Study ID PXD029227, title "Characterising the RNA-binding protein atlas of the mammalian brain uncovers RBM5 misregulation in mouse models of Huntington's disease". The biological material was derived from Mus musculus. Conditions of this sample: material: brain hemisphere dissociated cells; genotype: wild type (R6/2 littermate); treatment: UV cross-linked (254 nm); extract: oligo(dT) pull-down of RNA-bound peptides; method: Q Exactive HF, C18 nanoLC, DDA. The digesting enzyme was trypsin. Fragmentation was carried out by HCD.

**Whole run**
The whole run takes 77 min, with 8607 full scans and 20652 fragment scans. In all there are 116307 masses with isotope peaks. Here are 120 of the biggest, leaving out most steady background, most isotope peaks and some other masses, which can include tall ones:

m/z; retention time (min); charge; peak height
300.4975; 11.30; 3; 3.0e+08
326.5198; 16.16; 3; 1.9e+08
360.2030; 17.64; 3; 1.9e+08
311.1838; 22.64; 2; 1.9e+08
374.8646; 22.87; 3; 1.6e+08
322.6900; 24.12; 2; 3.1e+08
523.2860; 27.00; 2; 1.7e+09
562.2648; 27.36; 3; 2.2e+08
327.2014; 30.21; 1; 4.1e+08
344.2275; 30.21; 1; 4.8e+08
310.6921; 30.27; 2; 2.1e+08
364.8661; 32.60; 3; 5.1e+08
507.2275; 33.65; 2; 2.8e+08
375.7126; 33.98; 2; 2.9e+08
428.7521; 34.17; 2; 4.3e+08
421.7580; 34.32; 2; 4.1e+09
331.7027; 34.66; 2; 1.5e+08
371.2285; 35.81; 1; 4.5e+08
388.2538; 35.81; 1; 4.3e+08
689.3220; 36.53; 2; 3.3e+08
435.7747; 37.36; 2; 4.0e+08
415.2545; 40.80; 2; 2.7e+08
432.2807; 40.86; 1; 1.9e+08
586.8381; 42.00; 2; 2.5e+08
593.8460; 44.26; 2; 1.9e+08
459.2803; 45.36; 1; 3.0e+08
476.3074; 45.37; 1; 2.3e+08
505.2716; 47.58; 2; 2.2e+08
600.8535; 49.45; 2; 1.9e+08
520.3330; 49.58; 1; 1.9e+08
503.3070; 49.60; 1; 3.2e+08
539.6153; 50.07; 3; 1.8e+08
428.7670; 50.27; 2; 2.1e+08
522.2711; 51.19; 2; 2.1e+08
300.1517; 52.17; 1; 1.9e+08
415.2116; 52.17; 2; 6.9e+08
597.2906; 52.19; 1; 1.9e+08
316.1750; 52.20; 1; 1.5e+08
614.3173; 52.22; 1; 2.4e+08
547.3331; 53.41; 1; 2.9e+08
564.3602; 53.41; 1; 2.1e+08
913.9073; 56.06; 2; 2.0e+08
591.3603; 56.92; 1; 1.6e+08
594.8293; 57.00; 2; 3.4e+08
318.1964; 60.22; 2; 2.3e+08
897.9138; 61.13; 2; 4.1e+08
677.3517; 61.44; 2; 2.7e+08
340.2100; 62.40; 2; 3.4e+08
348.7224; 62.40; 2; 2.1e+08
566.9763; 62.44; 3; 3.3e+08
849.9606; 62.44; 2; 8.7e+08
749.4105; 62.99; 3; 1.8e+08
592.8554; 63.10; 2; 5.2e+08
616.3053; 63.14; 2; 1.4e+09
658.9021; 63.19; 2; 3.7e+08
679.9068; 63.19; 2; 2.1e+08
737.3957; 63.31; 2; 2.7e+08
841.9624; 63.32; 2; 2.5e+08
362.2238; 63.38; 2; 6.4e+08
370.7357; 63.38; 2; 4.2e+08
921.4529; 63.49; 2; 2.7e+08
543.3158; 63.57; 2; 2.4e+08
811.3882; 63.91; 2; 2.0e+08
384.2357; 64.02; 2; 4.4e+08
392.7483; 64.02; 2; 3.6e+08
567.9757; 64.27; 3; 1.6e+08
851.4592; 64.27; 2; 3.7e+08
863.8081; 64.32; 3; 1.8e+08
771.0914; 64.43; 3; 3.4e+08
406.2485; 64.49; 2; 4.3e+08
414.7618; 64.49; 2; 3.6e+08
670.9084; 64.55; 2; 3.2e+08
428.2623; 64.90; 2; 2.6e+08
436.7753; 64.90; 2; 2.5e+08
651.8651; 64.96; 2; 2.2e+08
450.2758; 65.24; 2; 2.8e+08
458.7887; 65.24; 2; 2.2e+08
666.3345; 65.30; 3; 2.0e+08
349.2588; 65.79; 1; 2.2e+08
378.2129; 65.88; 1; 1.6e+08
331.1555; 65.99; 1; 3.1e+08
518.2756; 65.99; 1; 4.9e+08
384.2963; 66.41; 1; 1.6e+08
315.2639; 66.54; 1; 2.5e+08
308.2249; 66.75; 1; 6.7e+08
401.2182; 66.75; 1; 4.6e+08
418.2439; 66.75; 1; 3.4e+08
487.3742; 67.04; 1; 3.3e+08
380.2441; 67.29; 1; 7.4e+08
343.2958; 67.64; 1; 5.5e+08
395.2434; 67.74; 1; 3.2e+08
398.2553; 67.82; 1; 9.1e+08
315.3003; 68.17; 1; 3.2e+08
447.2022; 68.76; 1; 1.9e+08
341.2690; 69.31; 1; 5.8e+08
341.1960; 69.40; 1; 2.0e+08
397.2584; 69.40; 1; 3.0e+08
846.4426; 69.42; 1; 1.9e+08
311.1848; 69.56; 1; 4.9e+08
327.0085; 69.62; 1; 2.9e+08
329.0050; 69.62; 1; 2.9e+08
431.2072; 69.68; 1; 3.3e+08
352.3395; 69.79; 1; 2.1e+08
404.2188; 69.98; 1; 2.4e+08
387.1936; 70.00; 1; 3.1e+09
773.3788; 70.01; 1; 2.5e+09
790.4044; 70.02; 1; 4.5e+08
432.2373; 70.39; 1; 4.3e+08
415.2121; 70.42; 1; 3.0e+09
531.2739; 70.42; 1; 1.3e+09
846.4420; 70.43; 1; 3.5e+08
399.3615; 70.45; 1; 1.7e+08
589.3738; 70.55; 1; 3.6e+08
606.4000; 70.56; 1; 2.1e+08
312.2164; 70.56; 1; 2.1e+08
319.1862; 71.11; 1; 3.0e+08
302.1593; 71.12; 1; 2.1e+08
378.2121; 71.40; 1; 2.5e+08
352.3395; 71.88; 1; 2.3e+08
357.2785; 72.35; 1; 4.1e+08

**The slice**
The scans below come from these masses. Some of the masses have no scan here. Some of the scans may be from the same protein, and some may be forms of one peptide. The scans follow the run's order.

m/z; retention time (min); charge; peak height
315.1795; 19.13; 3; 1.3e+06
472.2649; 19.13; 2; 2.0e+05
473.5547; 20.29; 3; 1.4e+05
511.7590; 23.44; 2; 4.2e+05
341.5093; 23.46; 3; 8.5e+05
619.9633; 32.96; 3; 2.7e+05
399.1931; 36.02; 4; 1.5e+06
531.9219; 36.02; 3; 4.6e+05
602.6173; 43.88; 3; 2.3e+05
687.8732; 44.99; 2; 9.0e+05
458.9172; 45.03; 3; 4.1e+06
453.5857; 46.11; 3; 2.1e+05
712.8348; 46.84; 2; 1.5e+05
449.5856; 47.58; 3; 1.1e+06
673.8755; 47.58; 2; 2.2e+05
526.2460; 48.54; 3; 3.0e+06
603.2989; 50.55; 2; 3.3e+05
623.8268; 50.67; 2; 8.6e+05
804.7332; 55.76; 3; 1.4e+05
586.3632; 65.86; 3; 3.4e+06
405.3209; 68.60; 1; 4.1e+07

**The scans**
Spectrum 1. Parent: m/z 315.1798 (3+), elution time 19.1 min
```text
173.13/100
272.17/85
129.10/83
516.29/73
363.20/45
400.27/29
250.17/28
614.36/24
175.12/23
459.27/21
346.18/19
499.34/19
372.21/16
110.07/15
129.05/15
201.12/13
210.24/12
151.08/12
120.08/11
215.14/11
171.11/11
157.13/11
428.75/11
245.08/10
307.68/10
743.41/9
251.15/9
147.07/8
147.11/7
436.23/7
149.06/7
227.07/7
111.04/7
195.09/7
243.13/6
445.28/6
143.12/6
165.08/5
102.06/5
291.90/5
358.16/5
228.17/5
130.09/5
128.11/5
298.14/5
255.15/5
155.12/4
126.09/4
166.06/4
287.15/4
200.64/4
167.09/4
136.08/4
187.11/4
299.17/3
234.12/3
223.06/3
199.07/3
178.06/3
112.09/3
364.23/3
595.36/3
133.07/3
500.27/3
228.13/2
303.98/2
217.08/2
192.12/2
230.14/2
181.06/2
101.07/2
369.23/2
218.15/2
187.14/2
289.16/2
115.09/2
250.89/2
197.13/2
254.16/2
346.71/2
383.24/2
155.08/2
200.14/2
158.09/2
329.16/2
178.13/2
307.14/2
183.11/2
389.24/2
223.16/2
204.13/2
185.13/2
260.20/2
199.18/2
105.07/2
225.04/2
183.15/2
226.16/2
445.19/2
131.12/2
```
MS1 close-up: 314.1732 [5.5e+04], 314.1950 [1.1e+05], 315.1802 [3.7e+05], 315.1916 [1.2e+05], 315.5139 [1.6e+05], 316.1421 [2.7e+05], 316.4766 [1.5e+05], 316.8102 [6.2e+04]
Proposed sequence: SLEDVKPR
Estimated confidence: 99%
Identified fragments:
imm. E 102.06
imm. R-NH3 112.09
y1-NH3 158.09
a2 173.13
y1 175.12
b2-H2O 183.11
y3-NH3(2+) 192.12
y3(2+) 200.64
b2 201.12
internal LE-CO 215.14
internal ED-CO 217.08
internal KP 226.16
internal ED-H2O 227.07
internal VK 228.17
internal LE 243.13
internal ED 245.08
y4(2+) 250.17
y2-H2O 254.16
y2-NH3 255.15
y2 272.17
y5-NH3(2+) 299.17
y5(2+) 307.68
internal LED 358.16
y6-H2O(2+) 363.20
y6(2+) 372.21
y3-NH3 383.24
y3 400.27
y7(2+) 428.75
b4 445.19
y4 499.34
y5 614.36
y6 743.41

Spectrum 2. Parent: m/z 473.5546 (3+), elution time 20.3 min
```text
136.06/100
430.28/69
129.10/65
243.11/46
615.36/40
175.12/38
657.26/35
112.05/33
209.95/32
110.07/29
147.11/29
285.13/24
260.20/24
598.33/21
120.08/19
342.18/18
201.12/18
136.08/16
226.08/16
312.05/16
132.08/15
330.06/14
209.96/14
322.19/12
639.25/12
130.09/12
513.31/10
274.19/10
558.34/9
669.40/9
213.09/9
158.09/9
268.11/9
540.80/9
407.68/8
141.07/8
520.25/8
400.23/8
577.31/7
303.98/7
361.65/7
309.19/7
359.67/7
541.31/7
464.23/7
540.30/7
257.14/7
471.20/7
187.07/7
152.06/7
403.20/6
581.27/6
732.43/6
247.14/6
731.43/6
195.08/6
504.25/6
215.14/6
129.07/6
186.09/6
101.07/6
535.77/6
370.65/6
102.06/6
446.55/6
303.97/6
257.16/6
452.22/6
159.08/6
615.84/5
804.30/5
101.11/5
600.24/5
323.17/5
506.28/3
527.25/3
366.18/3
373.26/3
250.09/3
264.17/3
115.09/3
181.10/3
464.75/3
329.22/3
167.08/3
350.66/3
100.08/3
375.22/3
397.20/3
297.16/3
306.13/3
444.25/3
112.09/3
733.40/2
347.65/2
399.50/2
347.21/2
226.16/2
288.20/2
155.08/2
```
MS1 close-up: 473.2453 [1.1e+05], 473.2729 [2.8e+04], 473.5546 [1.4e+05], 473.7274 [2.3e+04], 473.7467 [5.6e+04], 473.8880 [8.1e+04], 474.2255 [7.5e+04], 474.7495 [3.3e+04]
Proposed sequence: FHGEEGM[Oxidation]GQGVVR
Estimated confidence: 99%
Identified fragments:
imm. Q 101.07
imm. E 102.06
imm. H 110.07
imm. R-NH3 112.09
imm. F 120.08
y1-NH3 158.09
y1 175.12
internal GQG 243.11
a2 257.14
y2-NH3 257.16
y2 274.19
b2 285.13
internal GQGV 342.18
y3 373.26
y4 430.28
precursor-CH4SO(3+) 452.22
b4 471.20
y5-NH3 541.31
y5 558.34
y6-NH3 598.33
b5 600.24
y6 615.36
b6-H2O 639.25
b6 657.26
b7 804.30

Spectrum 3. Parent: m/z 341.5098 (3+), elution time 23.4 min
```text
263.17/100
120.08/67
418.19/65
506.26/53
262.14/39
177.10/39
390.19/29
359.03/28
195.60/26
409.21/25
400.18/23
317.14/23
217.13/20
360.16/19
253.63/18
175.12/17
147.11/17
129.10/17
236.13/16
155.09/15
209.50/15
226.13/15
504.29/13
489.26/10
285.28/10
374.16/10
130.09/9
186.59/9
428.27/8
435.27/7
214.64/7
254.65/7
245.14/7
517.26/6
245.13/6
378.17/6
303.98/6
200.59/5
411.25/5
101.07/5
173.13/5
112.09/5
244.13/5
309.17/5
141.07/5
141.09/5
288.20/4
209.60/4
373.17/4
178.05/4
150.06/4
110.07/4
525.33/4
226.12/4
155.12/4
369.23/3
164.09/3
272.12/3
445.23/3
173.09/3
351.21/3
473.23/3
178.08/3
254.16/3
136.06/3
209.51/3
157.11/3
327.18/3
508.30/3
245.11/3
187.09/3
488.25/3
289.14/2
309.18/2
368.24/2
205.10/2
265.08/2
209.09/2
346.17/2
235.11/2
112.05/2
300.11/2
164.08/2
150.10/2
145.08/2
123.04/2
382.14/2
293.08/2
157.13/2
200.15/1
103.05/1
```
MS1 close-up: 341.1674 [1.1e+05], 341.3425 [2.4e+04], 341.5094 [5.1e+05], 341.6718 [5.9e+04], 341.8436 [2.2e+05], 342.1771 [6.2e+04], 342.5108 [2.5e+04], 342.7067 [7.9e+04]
Proposed sequence: RC[Carbamidomethyl]TVPFDK
Estimated confidence: 99%
Identified fragments:
imm. R-NH3 112.09
imm. F 120.08
y1-H2O 129.10
y1-NH3 130.09
y1 147.11
b3-H2O(2+) 200.59
b3(2+) 209.60
internal PF-CO 217.13
y6(3+) 236.13
y2-H2O 244.13
y2-NH3 245.11
internal PF 245.13
y4(2+) 253.63
y2 262.14
a2 289.14
b2-NH3 300.11
b2 317.14
internal PFD 360.16
a3 390.19
b3-H2O 400.18
y3 409.21
b3 418.19
y4-H2O 488.25
a4 489.26
y4 506.26
b4 517.26

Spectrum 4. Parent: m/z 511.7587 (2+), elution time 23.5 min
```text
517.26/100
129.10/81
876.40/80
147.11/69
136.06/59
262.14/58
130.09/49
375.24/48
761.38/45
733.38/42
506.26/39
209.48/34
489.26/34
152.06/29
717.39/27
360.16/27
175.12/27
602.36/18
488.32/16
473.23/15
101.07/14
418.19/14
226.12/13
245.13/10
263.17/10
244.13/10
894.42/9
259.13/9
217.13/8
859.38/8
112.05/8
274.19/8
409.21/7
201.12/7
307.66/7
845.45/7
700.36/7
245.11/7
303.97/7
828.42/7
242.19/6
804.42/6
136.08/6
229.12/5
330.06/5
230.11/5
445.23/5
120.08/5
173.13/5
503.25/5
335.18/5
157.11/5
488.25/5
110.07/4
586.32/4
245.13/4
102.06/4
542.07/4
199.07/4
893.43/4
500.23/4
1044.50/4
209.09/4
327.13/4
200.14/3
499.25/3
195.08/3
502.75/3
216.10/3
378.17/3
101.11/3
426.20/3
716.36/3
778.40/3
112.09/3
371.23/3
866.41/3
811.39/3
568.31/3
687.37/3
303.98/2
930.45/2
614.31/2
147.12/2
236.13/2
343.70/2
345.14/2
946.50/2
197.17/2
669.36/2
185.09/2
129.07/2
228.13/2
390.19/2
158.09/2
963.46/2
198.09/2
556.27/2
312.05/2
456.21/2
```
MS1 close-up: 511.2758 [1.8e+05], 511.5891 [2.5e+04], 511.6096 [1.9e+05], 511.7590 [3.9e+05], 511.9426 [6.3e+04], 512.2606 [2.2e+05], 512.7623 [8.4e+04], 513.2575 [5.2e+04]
The same neutral mass as scan 3, at another charge and at about the same time. The peaks in common include scan 3's b3, b4, y1, y2, y3 and y4.
Proposed sequence: RC[Carbamidomethyl]TVPFDK
Estimated confidence: 99%
Identified fragments:
imm. K 101.11
imm. R-NH3 112.09
imm. F 120.08
y1-H2O 129.10
y1-NH3 130.09
y1 147.11
internal TV-CO 173.13
internal TV 201.12
internal PF-CO 217.13
y2-H2O 244.13
y2-NH3 245.11
internal PF 245.13
b4(2+) 259.13
y2 262.14
b5(2+) 307.66
internal PFD 360.16
a3 390.19
y3 409.21
b3 418.19
y4-H2O 488.25
a4 489.26
b4-H2O 499.25
b4-NH3 500.23
precursor-H2O(2+) 502.75
precursor-NH3(2+) 503.25
y4 506.26
b4 517.26
b5 614.31
a6 733.38
b6 761.38
b7-NH3 859.38
y7 866.41
b7 876.40
Probable co-eluting peptide: LKESQTQDNITVR, charge 3, m/z 511.27; its peaks: y1 175.12, b2 242.19, y2 274.19, b3 371.23, y3 375.24, y4 488.32, b5 586.32, y5 602.36, b6 687.37, y6 717.39, y7 845.45, b8 930.45, y8 946.50, b9 1044.50

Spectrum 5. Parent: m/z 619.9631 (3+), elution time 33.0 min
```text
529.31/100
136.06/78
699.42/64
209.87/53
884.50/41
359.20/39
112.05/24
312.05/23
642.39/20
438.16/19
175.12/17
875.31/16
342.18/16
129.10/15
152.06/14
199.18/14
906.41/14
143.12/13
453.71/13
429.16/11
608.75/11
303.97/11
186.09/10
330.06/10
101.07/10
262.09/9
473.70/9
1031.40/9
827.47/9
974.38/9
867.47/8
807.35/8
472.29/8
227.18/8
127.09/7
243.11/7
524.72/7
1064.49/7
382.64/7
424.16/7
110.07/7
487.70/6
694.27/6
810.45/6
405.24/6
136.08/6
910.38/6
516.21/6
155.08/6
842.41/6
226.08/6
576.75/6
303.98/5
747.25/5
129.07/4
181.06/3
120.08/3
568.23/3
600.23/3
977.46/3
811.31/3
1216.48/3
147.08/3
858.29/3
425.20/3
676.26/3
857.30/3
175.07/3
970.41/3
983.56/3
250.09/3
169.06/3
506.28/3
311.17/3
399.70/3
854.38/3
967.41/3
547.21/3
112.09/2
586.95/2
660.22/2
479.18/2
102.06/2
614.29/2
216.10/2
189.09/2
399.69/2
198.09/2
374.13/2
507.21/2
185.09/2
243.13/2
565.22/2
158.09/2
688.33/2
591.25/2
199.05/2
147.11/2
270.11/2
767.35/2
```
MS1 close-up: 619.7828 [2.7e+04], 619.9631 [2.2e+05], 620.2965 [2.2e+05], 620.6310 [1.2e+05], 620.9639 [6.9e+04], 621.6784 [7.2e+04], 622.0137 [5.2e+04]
Proposed sequence: NM[Oxidation]M[Oxidation]NHSQVGQGIGIPSR
Estimated confidence: 99%
Identified fragments:
imm. Q 101.07
imm. H 110.07
imm. R-NH3 112.09
y1-NH3 158.09
y1 175.12
internal PS 185.09
internal GQ 186.09
b2-CH4SO 198.09
internal SQ 216.10
internal GQG 243.11
b2 262.09
y3-NH3 342.18
y3 359.20
b6(2+) 374.13
y8-H2O(2+) 405.24
b7-H2O(2+) 429.16
b7(2+) 438.16
y4 472.29
b8-NH3(2+) 479.18
b8(2+) 487.70
b9(2+) 516.21
y5 529.31
b11-NH3(2+) 600.23
b11(2+) 608.75
precursor-NH3(3+) 614.29
y6 642.39
b5 660.22
y7 699.42
b6 747.25
y8-NH3 810.45
b7-CH4SO 811.31
y8 827.47
b7-H2O 857.30
b7-NH3 858.29
y9-NH3 867.47
b7 875.31
y9 884.50
b8-CH4SO 910.38
b9-CH4SO 967.41
b8 974.38
y10 983.56
b9 1031.40
b11 1216.48

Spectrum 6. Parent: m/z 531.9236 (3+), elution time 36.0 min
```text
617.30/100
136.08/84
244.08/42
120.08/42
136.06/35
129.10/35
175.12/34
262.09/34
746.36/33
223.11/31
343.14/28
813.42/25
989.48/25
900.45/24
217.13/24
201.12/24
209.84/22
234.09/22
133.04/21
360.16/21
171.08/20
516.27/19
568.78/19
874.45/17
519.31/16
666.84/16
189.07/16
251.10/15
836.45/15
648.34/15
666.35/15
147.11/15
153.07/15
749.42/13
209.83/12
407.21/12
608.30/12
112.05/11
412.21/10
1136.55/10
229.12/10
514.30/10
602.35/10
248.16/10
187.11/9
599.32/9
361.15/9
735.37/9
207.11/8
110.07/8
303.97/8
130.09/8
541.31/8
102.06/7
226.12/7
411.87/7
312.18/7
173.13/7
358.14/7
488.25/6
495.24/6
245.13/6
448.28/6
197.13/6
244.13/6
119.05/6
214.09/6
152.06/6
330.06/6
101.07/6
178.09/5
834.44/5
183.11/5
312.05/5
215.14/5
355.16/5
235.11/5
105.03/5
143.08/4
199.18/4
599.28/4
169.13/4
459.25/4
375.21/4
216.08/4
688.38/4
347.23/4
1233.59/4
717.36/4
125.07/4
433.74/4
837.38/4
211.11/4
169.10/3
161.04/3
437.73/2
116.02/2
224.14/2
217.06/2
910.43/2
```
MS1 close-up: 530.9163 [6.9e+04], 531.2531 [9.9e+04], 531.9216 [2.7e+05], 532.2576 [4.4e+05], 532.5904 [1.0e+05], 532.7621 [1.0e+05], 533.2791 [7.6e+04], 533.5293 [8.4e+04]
Proposed sequence: C[Carbamidomethyl]TVPFDKETGFHR
Estimated confidence: 99%
Identified fragments:
imm. E 102.06
imm. H 110.07
imm. F 120.08
a1 133.04
y1 175.12
a2 234.09
b2-H2O 244.08
b2 262.09
y2 312.18
b3-H2O 343.14
internal PFD 360.16
b3 361.15
y10(3+) 411.87
y10(3+) isotope 412.21
y7(2+) 437.73
y3 459.25
internal PFDK 488.25
y8(2+) 495.24
y4 516.27
y9(2+) 568.78
y10-H2O(2+) 608.30
y11(2+) 666.84
y12(2+) 717.36
y6 746.36
y7 874.45
y8 989.48
y9 1136.55
y10 1233.59

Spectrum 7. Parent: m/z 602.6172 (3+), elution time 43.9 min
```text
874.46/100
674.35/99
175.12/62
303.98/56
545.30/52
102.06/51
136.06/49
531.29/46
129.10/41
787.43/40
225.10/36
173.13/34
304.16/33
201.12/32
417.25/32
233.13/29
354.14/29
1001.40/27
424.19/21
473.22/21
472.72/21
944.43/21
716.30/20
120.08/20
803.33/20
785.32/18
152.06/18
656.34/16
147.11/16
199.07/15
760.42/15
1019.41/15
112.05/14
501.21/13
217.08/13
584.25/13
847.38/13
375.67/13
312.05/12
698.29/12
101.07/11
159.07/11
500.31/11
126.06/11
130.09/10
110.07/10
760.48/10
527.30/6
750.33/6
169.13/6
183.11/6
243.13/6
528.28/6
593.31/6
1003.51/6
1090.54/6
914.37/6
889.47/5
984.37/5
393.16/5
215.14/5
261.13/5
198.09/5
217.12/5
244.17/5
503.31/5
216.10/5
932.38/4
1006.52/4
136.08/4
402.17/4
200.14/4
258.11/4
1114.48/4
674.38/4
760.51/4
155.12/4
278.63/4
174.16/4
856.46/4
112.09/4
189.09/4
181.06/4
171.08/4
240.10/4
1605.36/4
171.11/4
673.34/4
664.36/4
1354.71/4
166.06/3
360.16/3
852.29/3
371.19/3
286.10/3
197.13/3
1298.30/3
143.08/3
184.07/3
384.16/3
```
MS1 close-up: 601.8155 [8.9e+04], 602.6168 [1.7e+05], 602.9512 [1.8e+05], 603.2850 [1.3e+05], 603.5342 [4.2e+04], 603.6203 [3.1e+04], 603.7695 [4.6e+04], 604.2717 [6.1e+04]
Proposed sequence: SHEFTNSESLEQLER
Estimated confidence: 99%
Identified fragments:
imm. Q 101.07
imm. E 102.06
imm. H 110.07
imm. R-NH3 112.09
imm. F 120.08
internal SL-CO 173.13
y1 175.12
internal SL-H2O 183.11
internal SE-CO 189.09
internal TN-H2O 198.09
internal SE-H2O 199.07
internal SL 201.12
internal LE-CO 215.14
internal TN 216.10
internal SE 217.08
b2 225.10
internal EQ-H2O 240.10
internal LE 243.13
internal EQ 258.11
y2 304.16
b3 354.14
internal LEQ 371.19
b7-H2O(2+) 393.16
b7(2+) 402.17
y3 417.25
b4 501.21
y4-H2O 527.30
y4-NH3 528.28
y4 545.30
b5-H2O 584.25
y5-H2O 656.34
y5 674.35
b6-H2O 698.29
b6 716.30
b7-H2O 785.32
y6 787.43
b7 803.33
y7-H2O 856.46
y7 874.46
b8-H2O 914.37
b8 932.38
b9-H2O 1001.40
y8 1003.51
b9 1019.41
y9 1090.54
b10-H2O 1114.48

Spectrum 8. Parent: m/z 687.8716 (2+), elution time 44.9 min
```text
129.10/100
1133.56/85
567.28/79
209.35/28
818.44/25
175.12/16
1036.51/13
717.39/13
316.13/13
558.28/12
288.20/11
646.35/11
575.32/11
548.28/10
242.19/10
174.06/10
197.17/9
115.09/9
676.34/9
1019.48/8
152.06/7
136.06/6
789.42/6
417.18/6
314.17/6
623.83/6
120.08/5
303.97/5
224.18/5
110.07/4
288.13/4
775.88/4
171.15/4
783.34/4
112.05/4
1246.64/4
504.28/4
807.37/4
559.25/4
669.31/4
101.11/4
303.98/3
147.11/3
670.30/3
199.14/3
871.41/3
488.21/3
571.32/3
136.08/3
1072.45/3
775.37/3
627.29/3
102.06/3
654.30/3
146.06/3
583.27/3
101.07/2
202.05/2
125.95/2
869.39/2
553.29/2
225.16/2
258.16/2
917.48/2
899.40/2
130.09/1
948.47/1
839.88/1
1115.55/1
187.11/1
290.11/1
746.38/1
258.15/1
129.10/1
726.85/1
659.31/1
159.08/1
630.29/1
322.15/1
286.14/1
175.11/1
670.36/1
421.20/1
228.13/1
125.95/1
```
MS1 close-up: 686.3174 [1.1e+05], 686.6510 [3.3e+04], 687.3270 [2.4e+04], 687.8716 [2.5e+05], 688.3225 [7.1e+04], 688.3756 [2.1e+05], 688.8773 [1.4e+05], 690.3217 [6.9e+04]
Proposed sequence: KIPW[Dioxidation]TAAASELR
Estimated confidence: 90%
Identified fragments:
a1 101.11
imm. E 102.06
internal AS 159.08
y1 175.12
b2-H2O 224.18
b2-NH3 225.16
b2 242.19
internal PW[Dioxidation]-CO 288.13
y2 288.20
internal PW[Dioxidation] 316.13
internal PW[Dioxidation]T 417.18
internal PW[Dioxidation]TA 488.21
y4 504.28
internal PW[Dioxidation]TAA 559.25
y10(2+) 567.28
y5 575.32
y11(2+) 623.83
internal PW[Dioxidation]TAAA 630.29
y6 646.35
y7 717.39
y8 818.44
y9-NH3 1019.48
y9 1036.51
y10-H2O 1115.55
y10 1133.56
y11 1246.64

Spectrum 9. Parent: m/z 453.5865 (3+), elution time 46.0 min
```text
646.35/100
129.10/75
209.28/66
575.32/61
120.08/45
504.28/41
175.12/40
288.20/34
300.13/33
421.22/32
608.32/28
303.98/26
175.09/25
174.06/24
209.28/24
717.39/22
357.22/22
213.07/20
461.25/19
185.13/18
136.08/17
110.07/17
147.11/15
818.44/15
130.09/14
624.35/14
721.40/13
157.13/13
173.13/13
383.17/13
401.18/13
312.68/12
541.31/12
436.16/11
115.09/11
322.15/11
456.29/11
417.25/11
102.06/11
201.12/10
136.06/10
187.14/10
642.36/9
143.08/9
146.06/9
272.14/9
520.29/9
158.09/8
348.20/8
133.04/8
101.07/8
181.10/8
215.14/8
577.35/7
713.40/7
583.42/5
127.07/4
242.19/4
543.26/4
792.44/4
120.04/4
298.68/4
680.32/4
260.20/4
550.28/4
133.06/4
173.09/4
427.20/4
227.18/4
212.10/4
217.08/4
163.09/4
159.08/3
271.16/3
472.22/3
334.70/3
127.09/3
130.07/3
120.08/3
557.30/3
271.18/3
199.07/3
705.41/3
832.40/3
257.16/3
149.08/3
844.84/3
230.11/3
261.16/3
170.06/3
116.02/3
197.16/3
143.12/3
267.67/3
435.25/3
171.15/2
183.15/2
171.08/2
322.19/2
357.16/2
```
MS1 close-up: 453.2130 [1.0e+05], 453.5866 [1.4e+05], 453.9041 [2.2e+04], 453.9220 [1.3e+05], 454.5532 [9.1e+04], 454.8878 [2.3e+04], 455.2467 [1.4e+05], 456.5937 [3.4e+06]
Proposed sequence: KIPW[Oxidation]TAAASELR
Estimated confidence: 45%
Close rivals: KIP[Oxidation]WTAAASELR (confidence 25%)
The peaks do not settle the modification site.
Identified fragments (top candidate):
imm. E 102.06
y1-NH3 158.09
y1 175.12
internal AAS-H2O 212.10
internal AAS 230.11
b2 242.19
b4(2+) 271.16
y2-NH3 271.18
y2 288.20
b5-H2O(2+) 312.68
b6-H2O(2+) 348.20
internal PW[Oxidation]T-H2O 383.17
internal PW[Oxidation]T 401.18
y3 417.25
internal PW[Oxidation]TA 472.22
y4 504.28
b4 541.31
internal PW[Oxidation]TAA 543.26
y10-H2O(2+) 550.28
y5-H2O 557.30
y5 575.32
b5-H2O 624.35
b5 642.36
y6 646.35
b6 713.40
y7 717.39
y8 818.44

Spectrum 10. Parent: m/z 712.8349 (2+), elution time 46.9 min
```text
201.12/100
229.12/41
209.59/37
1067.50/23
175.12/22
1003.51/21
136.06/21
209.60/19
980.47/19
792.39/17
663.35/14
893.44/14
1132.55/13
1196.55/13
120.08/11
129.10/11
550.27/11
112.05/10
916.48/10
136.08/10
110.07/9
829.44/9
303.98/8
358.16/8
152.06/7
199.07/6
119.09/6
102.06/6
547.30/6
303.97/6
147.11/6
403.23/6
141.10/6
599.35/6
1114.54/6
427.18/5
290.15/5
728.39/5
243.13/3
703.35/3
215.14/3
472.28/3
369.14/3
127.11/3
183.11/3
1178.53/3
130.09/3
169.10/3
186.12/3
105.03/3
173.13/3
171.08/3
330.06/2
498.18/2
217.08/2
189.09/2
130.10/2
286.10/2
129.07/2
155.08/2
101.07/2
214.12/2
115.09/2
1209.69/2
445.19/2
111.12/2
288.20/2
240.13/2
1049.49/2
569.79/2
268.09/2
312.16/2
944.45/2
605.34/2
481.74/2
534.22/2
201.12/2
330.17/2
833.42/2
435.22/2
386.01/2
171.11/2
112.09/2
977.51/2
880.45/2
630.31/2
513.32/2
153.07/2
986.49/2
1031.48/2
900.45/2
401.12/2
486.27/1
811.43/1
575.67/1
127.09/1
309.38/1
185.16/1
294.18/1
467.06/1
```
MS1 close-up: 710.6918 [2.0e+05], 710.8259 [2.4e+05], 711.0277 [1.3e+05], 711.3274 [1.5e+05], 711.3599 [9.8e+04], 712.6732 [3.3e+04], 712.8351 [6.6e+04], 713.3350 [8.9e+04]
Proposed sequence: DIESSTEIM[Oxidation]LDR
Estimated confidence: 99%
Identified fragments:
imm. E 102.06
imm. R-NH3 112.09
internal ST-H2O 171.08
y1 175.12
internal ST 189.09
internal ES-H2O 199.07
a2 201.12
internal IE-CO 215.14
internal ES 217.08
b2 229.12
internal IE 243.13
y2 290.15
a3 330.17
b3 358.16
y3 403.23
b4-H2O 427.18
b4 445.19
y8-H2O(2+) 481.74
y4-CH4SO 486.27
y4 550.27
y5-CH4SO 599.35
y5 663.35
y6-CH4SO 728.39
y6 792.39
y7-CH4SO 829.44
y7 893.44
y8-CH4SO 916.48
y8 980.47
y9-CH4SO 1003.51
y9-H2O 1049.49
y9 1067.50
y10-CH4SO 1132.55
y10-H2O 1178.53
y10 1196.55

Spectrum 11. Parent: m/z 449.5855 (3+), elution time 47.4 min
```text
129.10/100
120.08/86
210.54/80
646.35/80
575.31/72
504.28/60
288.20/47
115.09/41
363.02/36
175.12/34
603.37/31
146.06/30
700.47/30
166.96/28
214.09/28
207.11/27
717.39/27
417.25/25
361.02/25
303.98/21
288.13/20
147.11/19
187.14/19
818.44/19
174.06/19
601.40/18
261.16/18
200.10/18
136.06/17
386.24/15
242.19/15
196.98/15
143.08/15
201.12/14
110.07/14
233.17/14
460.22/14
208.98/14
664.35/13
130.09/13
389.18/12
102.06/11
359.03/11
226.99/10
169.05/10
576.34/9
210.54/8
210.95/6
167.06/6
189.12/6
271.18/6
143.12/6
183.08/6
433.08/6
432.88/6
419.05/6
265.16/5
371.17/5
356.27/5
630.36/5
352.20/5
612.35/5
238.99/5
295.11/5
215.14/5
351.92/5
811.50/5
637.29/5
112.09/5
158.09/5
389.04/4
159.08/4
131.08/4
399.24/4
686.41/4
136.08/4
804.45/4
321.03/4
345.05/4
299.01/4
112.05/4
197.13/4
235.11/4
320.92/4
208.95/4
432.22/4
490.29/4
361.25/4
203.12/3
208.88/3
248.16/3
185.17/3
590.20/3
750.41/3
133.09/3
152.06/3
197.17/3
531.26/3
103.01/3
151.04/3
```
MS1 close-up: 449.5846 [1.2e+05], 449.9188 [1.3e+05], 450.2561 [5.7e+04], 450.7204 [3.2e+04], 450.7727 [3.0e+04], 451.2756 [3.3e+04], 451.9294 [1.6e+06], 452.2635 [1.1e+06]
Relative to scan 8, the neutral mass is about 27.99 Da lighter. The peaks in common include scan 8's b2, y1, y2, y4, y5, y6, y7 and y8.
Proposed sequence: KIPW[Trp->Kynurenin]TAAASELR
Estimated confidence: 85%
Identified fragments:
imm. E 102.06
imm. R-NH3 112.09
y1-NH3 158.09
y1 175.12
b2 242.19
b4(2+) 265.16
y2-NH3 271.18
y2 288.20
internal PW[Trp->Kynurenin]T-H2O 371.17
internal PW[Trp->Kynurenin]T 389.18
y3-H2O 399.24
y3 417.25
internal PW[Trp->Kynurenin]TA 460.22
y4 504.28
internal PW[Trp->Kynurenin]TAA 531.26
y5 575.31
b5-H2O 612.35
b5 630.36
y6 646.35
y7 717.39
y8 818.44

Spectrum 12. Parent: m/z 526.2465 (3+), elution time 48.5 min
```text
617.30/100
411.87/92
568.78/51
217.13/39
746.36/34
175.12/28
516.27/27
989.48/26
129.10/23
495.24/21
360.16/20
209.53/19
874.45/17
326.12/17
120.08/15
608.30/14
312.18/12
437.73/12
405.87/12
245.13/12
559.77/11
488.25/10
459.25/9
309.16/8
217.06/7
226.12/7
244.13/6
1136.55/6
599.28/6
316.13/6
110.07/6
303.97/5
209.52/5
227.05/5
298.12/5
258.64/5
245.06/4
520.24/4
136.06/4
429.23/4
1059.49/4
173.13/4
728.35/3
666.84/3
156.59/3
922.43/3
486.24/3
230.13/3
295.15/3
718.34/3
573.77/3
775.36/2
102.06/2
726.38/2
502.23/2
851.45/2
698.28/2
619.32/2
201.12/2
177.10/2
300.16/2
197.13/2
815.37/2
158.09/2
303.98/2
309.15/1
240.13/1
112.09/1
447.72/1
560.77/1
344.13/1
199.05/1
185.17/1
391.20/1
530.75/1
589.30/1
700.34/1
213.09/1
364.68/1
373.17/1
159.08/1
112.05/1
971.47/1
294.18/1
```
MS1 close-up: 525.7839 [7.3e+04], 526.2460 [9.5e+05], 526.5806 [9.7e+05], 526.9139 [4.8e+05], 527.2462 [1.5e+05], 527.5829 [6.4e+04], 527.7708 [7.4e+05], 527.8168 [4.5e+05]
Compared with scan 6, this peptide measures about 17.03 Da lighter. The peaks in common include scan 6's y7, y7(2+), y8, y8(2+), y9, y9(2+), y10(3+) and y11(2+). Shifted by that mass: scan 6's b2 to 245.06, b3 to 344.13.
Proposed sequence: C[Pyro-carbamidomethyl]TVPFDKETGFHR
Estimated confidence: 75%
Identified fragments:
imm. E 102.06
imm. H 110.07
imm. R-NH3 112.09
imm. F 120.08
y2(2+) 156.59
y1-NH3 158.09
internal TG 159.08
internal TV-CO 173.13
y1 175.12
internal VP 197.13
internal TV 201.12
a2 217.06
internal PF-CO 217.13
b2-H2O 227.05
y3(2+) 230.13
internal DK 244.13
b2 245.06
internal PF 245.13
y4(2+) 258.64
y2-NH3 295.15
y5-H2O(2+) 300.16
y5(2+) 309.16
y2 312.18
a3 316.13
b3-H2O 326.12
b3 344.13
internal PFD 360.16
y6-H2O(2+) 364.68
internal DKE 373.17
internal FDK 391.20
y10(3+) 411.87
y7(2+) 437.73
y3 459.25
y8-H2O(2+) 486.24
internal PFDK 488.25
y8(2+) 495.24
y4 516.27
precursor-H2O(3+) 520.24
y9-H2O(2+) 559.77
y9(2+) 568.78
y10-H2O(2+) 608.30
y11(2+) 666.84
internal PFDKET 718.34
y6-H2O 728.35
y6 746.36
y7 874.45
y8-H2O 971.47
y8 989.48
y9 1136.55

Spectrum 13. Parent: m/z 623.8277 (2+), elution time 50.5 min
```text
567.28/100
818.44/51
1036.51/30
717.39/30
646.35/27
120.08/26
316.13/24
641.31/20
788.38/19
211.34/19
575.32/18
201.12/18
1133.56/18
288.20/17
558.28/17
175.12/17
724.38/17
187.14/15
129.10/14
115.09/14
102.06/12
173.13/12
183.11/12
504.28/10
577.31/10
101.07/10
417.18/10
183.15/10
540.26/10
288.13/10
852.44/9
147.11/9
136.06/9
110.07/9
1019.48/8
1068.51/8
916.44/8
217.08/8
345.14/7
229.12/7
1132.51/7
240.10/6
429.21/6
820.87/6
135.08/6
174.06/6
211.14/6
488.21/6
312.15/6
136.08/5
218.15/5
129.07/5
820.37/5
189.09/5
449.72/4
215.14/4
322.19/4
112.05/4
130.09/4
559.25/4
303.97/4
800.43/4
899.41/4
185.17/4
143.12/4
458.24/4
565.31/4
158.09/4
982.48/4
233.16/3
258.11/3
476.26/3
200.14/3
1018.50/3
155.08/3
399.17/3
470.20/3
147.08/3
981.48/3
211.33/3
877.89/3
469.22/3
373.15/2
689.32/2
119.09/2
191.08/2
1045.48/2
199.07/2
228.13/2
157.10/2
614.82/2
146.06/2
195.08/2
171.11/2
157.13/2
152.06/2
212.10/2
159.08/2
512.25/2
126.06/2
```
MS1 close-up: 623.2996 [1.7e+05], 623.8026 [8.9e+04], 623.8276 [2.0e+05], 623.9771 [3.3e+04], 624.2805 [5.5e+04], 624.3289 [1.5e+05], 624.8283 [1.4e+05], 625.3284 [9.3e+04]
Against scan 8, this peptide measures about 128.09 Da lighter. The peaks in common include that scan's y4, y5, y6, y7, y8, y9, y10 and y10(2+).
Proposed sequence: IPW[Dioxidation]TAAASELR
Estimated confidence: 90%
Identified fragments:
imm. E 102.06
y1-NH3 158.09
internal AS 159.08
y1 175.12
a2 183.15
internal SE-CO 189.09
internal SE-H2O 199.07
b2 211.14
internal SE 217.08
internal PW[Dioxidation]-CO 288.13
y2 288.20
internal PW[Dioxidation] 316.13
internal PW[Dioxidation]T-H2O 399.17
internal PW[Dioxidation]T 417.18
b3 429.21
internal PW[Dioxidation]TA 488.21
y4 504.28
b4-H2O 512.25
internal PW[Dioxidation]TAA 559.25
y10(2+) 567.28
y5 575.32
precursor-H2O(2+) 614.82
y6 646.35
y7 717.39
y8-H2O 800.43
y8 818.44
y9-H2O 1018.50
y9-NH3 1019.48
y9 1036.51
y10 1133.56

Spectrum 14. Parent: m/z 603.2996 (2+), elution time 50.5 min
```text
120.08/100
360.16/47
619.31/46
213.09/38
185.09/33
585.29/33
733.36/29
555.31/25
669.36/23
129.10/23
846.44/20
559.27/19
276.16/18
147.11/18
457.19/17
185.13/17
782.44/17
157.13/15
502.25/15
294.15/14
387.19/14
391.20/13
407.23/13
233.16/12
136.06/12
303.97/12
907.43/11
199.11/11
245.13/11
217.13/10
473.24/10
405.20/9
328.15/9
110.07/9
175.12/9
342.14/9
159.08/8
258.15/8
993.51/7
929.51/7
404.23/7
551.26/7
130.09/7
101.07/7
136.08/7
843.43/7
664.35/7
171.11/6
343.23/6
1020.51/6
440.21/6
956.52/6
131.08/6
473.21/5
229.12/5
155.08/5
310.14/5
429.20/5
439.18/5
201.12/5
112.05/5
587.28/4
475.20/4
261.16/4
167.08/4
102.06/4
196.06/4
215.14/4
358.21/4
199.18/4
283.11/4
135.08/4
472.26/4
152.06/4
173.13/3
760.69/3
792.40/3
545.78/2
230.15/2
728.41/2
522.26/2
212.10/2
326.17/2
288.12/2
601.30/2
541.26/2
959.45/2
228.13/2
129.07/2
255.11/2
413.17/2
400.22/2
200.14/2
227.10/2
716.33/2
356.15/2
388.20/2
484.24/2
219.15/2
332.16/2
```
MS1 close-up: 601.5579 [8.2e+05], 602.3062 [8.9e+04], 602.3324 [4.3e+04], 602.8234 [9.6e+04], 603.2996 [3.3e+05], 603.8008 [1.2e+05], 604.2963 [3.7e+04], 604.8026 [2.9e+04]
Proposed sequence: DPFLNPDLM[Oxidation]K
Estimated confidence: 99%
Identified fragments:
imm. F 120.08
y1-H2O 129.10
y1-NH3 130.09
y1 147.11
a2 185.09
internal LN-CO 200.14
internal DL-CO 201.12
internal NP 212.10
b2 213.09
internal PF-CO 217.13
internal LN 228.13
internal DL 229.12
y2-CH4SO 230.15
internal FL-CO 233.16
internal PF 245.13
internal FL 261.16
y2 294.15
internal PDL 326.17
a3 332.16
b3-H2O 342.14
y3-CH4SO 343.23
internal PFL 358.21
b3 360.16
y3 407.23
internal LNPD 440.21
internal PFLN 472.26
internal PDLM[Oxidation] 473.21
b4 473.24
y4 522.26
y9(2+) 545.78
y5-CH4SO 555.31
b5 587.28
y5-H2O 601.30
y5 619.31
y6-CH4SO 669.36
y6-NH3 716.33
y6 733.36
y7-CH4SO 782.44
y7 846.44
y8-CH4SO 929.51
y8 993.51

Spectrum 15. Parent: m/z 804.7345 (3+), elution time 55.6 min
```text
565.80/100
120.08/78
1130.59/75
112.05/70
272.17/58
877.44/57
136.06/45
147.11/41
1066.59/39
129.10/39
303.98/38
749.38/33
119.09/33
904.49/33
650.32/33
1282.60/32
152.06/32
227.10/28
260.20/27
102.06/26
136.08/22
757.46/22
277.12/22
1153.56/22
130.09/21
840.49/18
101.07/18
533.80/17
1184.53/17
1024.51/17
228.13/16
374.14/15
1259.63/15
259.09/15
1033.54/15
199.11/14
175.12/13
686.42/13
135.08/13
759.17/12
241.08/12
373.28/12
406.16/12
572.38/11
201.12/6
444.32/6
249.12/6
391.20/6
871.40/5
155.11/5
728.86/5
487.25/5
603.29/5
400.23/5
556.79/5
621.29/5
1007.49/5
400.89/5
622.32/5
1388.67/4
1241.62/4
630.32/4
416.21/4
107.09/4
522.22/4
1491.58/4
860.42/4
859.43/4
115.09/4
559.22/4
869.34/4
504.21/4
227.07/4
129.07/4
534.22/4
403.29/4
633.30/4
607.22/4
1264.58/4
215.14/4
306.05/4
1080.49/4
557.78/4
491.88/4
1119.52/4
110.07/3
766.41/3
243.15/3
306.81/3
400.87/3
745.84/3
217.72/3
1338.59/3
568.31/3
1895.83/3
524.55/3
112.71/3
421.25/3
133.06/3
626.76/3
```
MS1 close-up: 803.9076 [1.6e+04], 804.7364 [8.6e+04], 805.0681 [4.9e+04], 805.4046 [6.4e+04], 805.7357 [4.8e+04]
Proposed sequence: KTGEAYVQFEEPEM[Oxidation]ANQALLK
Estimated confidence: 99%
Identified fragments:
imm. Q 101.07
imm. E 102.06
imm. F 120.08
y1-H2O 129.10
y1-NH3 130.09
imm. Y 136.08
y1 147.11
internal EP-CO 199.11
internal EP 227.10
internal VQ 228.13
internal EE-H2O 241.08
internal FE-CO 249.12
internal EE 259.09
y2 260.20
internal FE 277.12
y3 373.28
internal PEM[Oxidation] 374.14
internal YVQ 391.20
internal FEE 406.16
b4 416.21
y4 444.32
b5 487.25
y10-CH4SO(2+) 533.80
internal QFEE 534.22
y10-H2O(2+) 556.79
internal PEM[Oxidation]AN 559.22
y10(2+) 565.80
y5 572.38
a6 622.32
y11(2+) 630.32
b6 650.32
y6 686.42
b13-H2O(2+) 745.84
b7 749.38
y7 757.46
y8-CH4SO 840.49
b8-H2O 859.43
b8-NH3 860.42
b8 877.44
y8 904.49
b9-NH3 1007.49
b9 1024.51
y9 1033.54
y10-CH4SO 1066.59
y10 1130.59
b10 1153.56
y11-H2O 1241.62
y11 1259.63
b11-H2O 1264.58
b11 1282.60
y12 1388.67

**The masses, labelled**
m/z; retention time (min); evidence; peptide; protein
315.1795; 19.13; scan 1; SLEDVKPR; Prrc2c
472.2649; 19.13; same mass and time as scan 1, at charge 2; SLEDVKPR; Prrc2c
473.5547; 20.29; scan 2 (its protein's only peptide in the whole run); FHGEEGM[Oxidation]GQGVVR; Hace1 (rests on one peptide)
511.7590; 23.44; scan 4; RC[Carbamidomethyl]TVPFDK; Slirp
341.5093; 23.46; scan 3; RC[Carbamidomethyl]TVPFDK; Slirp
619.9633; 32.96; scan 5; NM[Oxidation]M[Oxidation]NHSQVGQGIGIPSR; Cnot2
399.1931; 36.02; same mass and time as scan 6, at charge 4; C[Carbamidomethyl]TVPFDKETGFHR; Slirp
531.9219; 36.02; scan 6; C[Carbamidomethyl]TVPFDKETGFHR; Slirp
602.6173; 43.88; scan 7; SHEFTNSESLEQLER; Parp12
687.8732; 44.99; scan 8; KIPW[Dioxidation]TAAASELR; Slirp
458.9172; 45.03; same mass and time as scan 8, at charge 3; KIPW[Dioxidation]TAAASELR; Slirp
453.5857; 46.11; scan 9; KIPW[Oxidation]TAAASELR (only a guess); Slirp, if the peptide is right
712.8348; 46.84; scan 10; DIESSTEIM[Oxidation]LDR; Dgkb
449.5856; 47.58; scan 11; KIPW[Trp->Kynurenin]TAAASELR; Slirp
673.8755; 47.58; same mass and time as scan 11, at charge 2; KIPW[Trp->Kynurenin]TAAASELR; Slirp
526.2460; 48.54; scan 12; C[Pyro-carbamidomethyl]TVPFDKETGFHR (uncertain); Slirp, if the peptide is right
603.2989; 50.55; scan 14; DPFLNPDLM[Oxidation]K; Gng13
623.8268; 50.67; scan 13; IPW[Dioxidation]TAAASELR; Slirp
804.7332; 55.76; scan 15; KTGEAYVQFEEPEM[Oxidation]ANQALLK; Grsf1
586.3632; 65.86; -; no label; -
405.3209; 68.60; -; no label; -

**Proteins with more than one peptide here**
- Scans 3, 4, 6, 8, 11 and 13: 4 peptides of SRA stem-loop-interacting RNA-binding protein, mitochondrial (Slirp, Q9D8T7). These scans cover residues 25-36 and 47-60 of its 112 residues. Scans 9 and 12 may belong here too.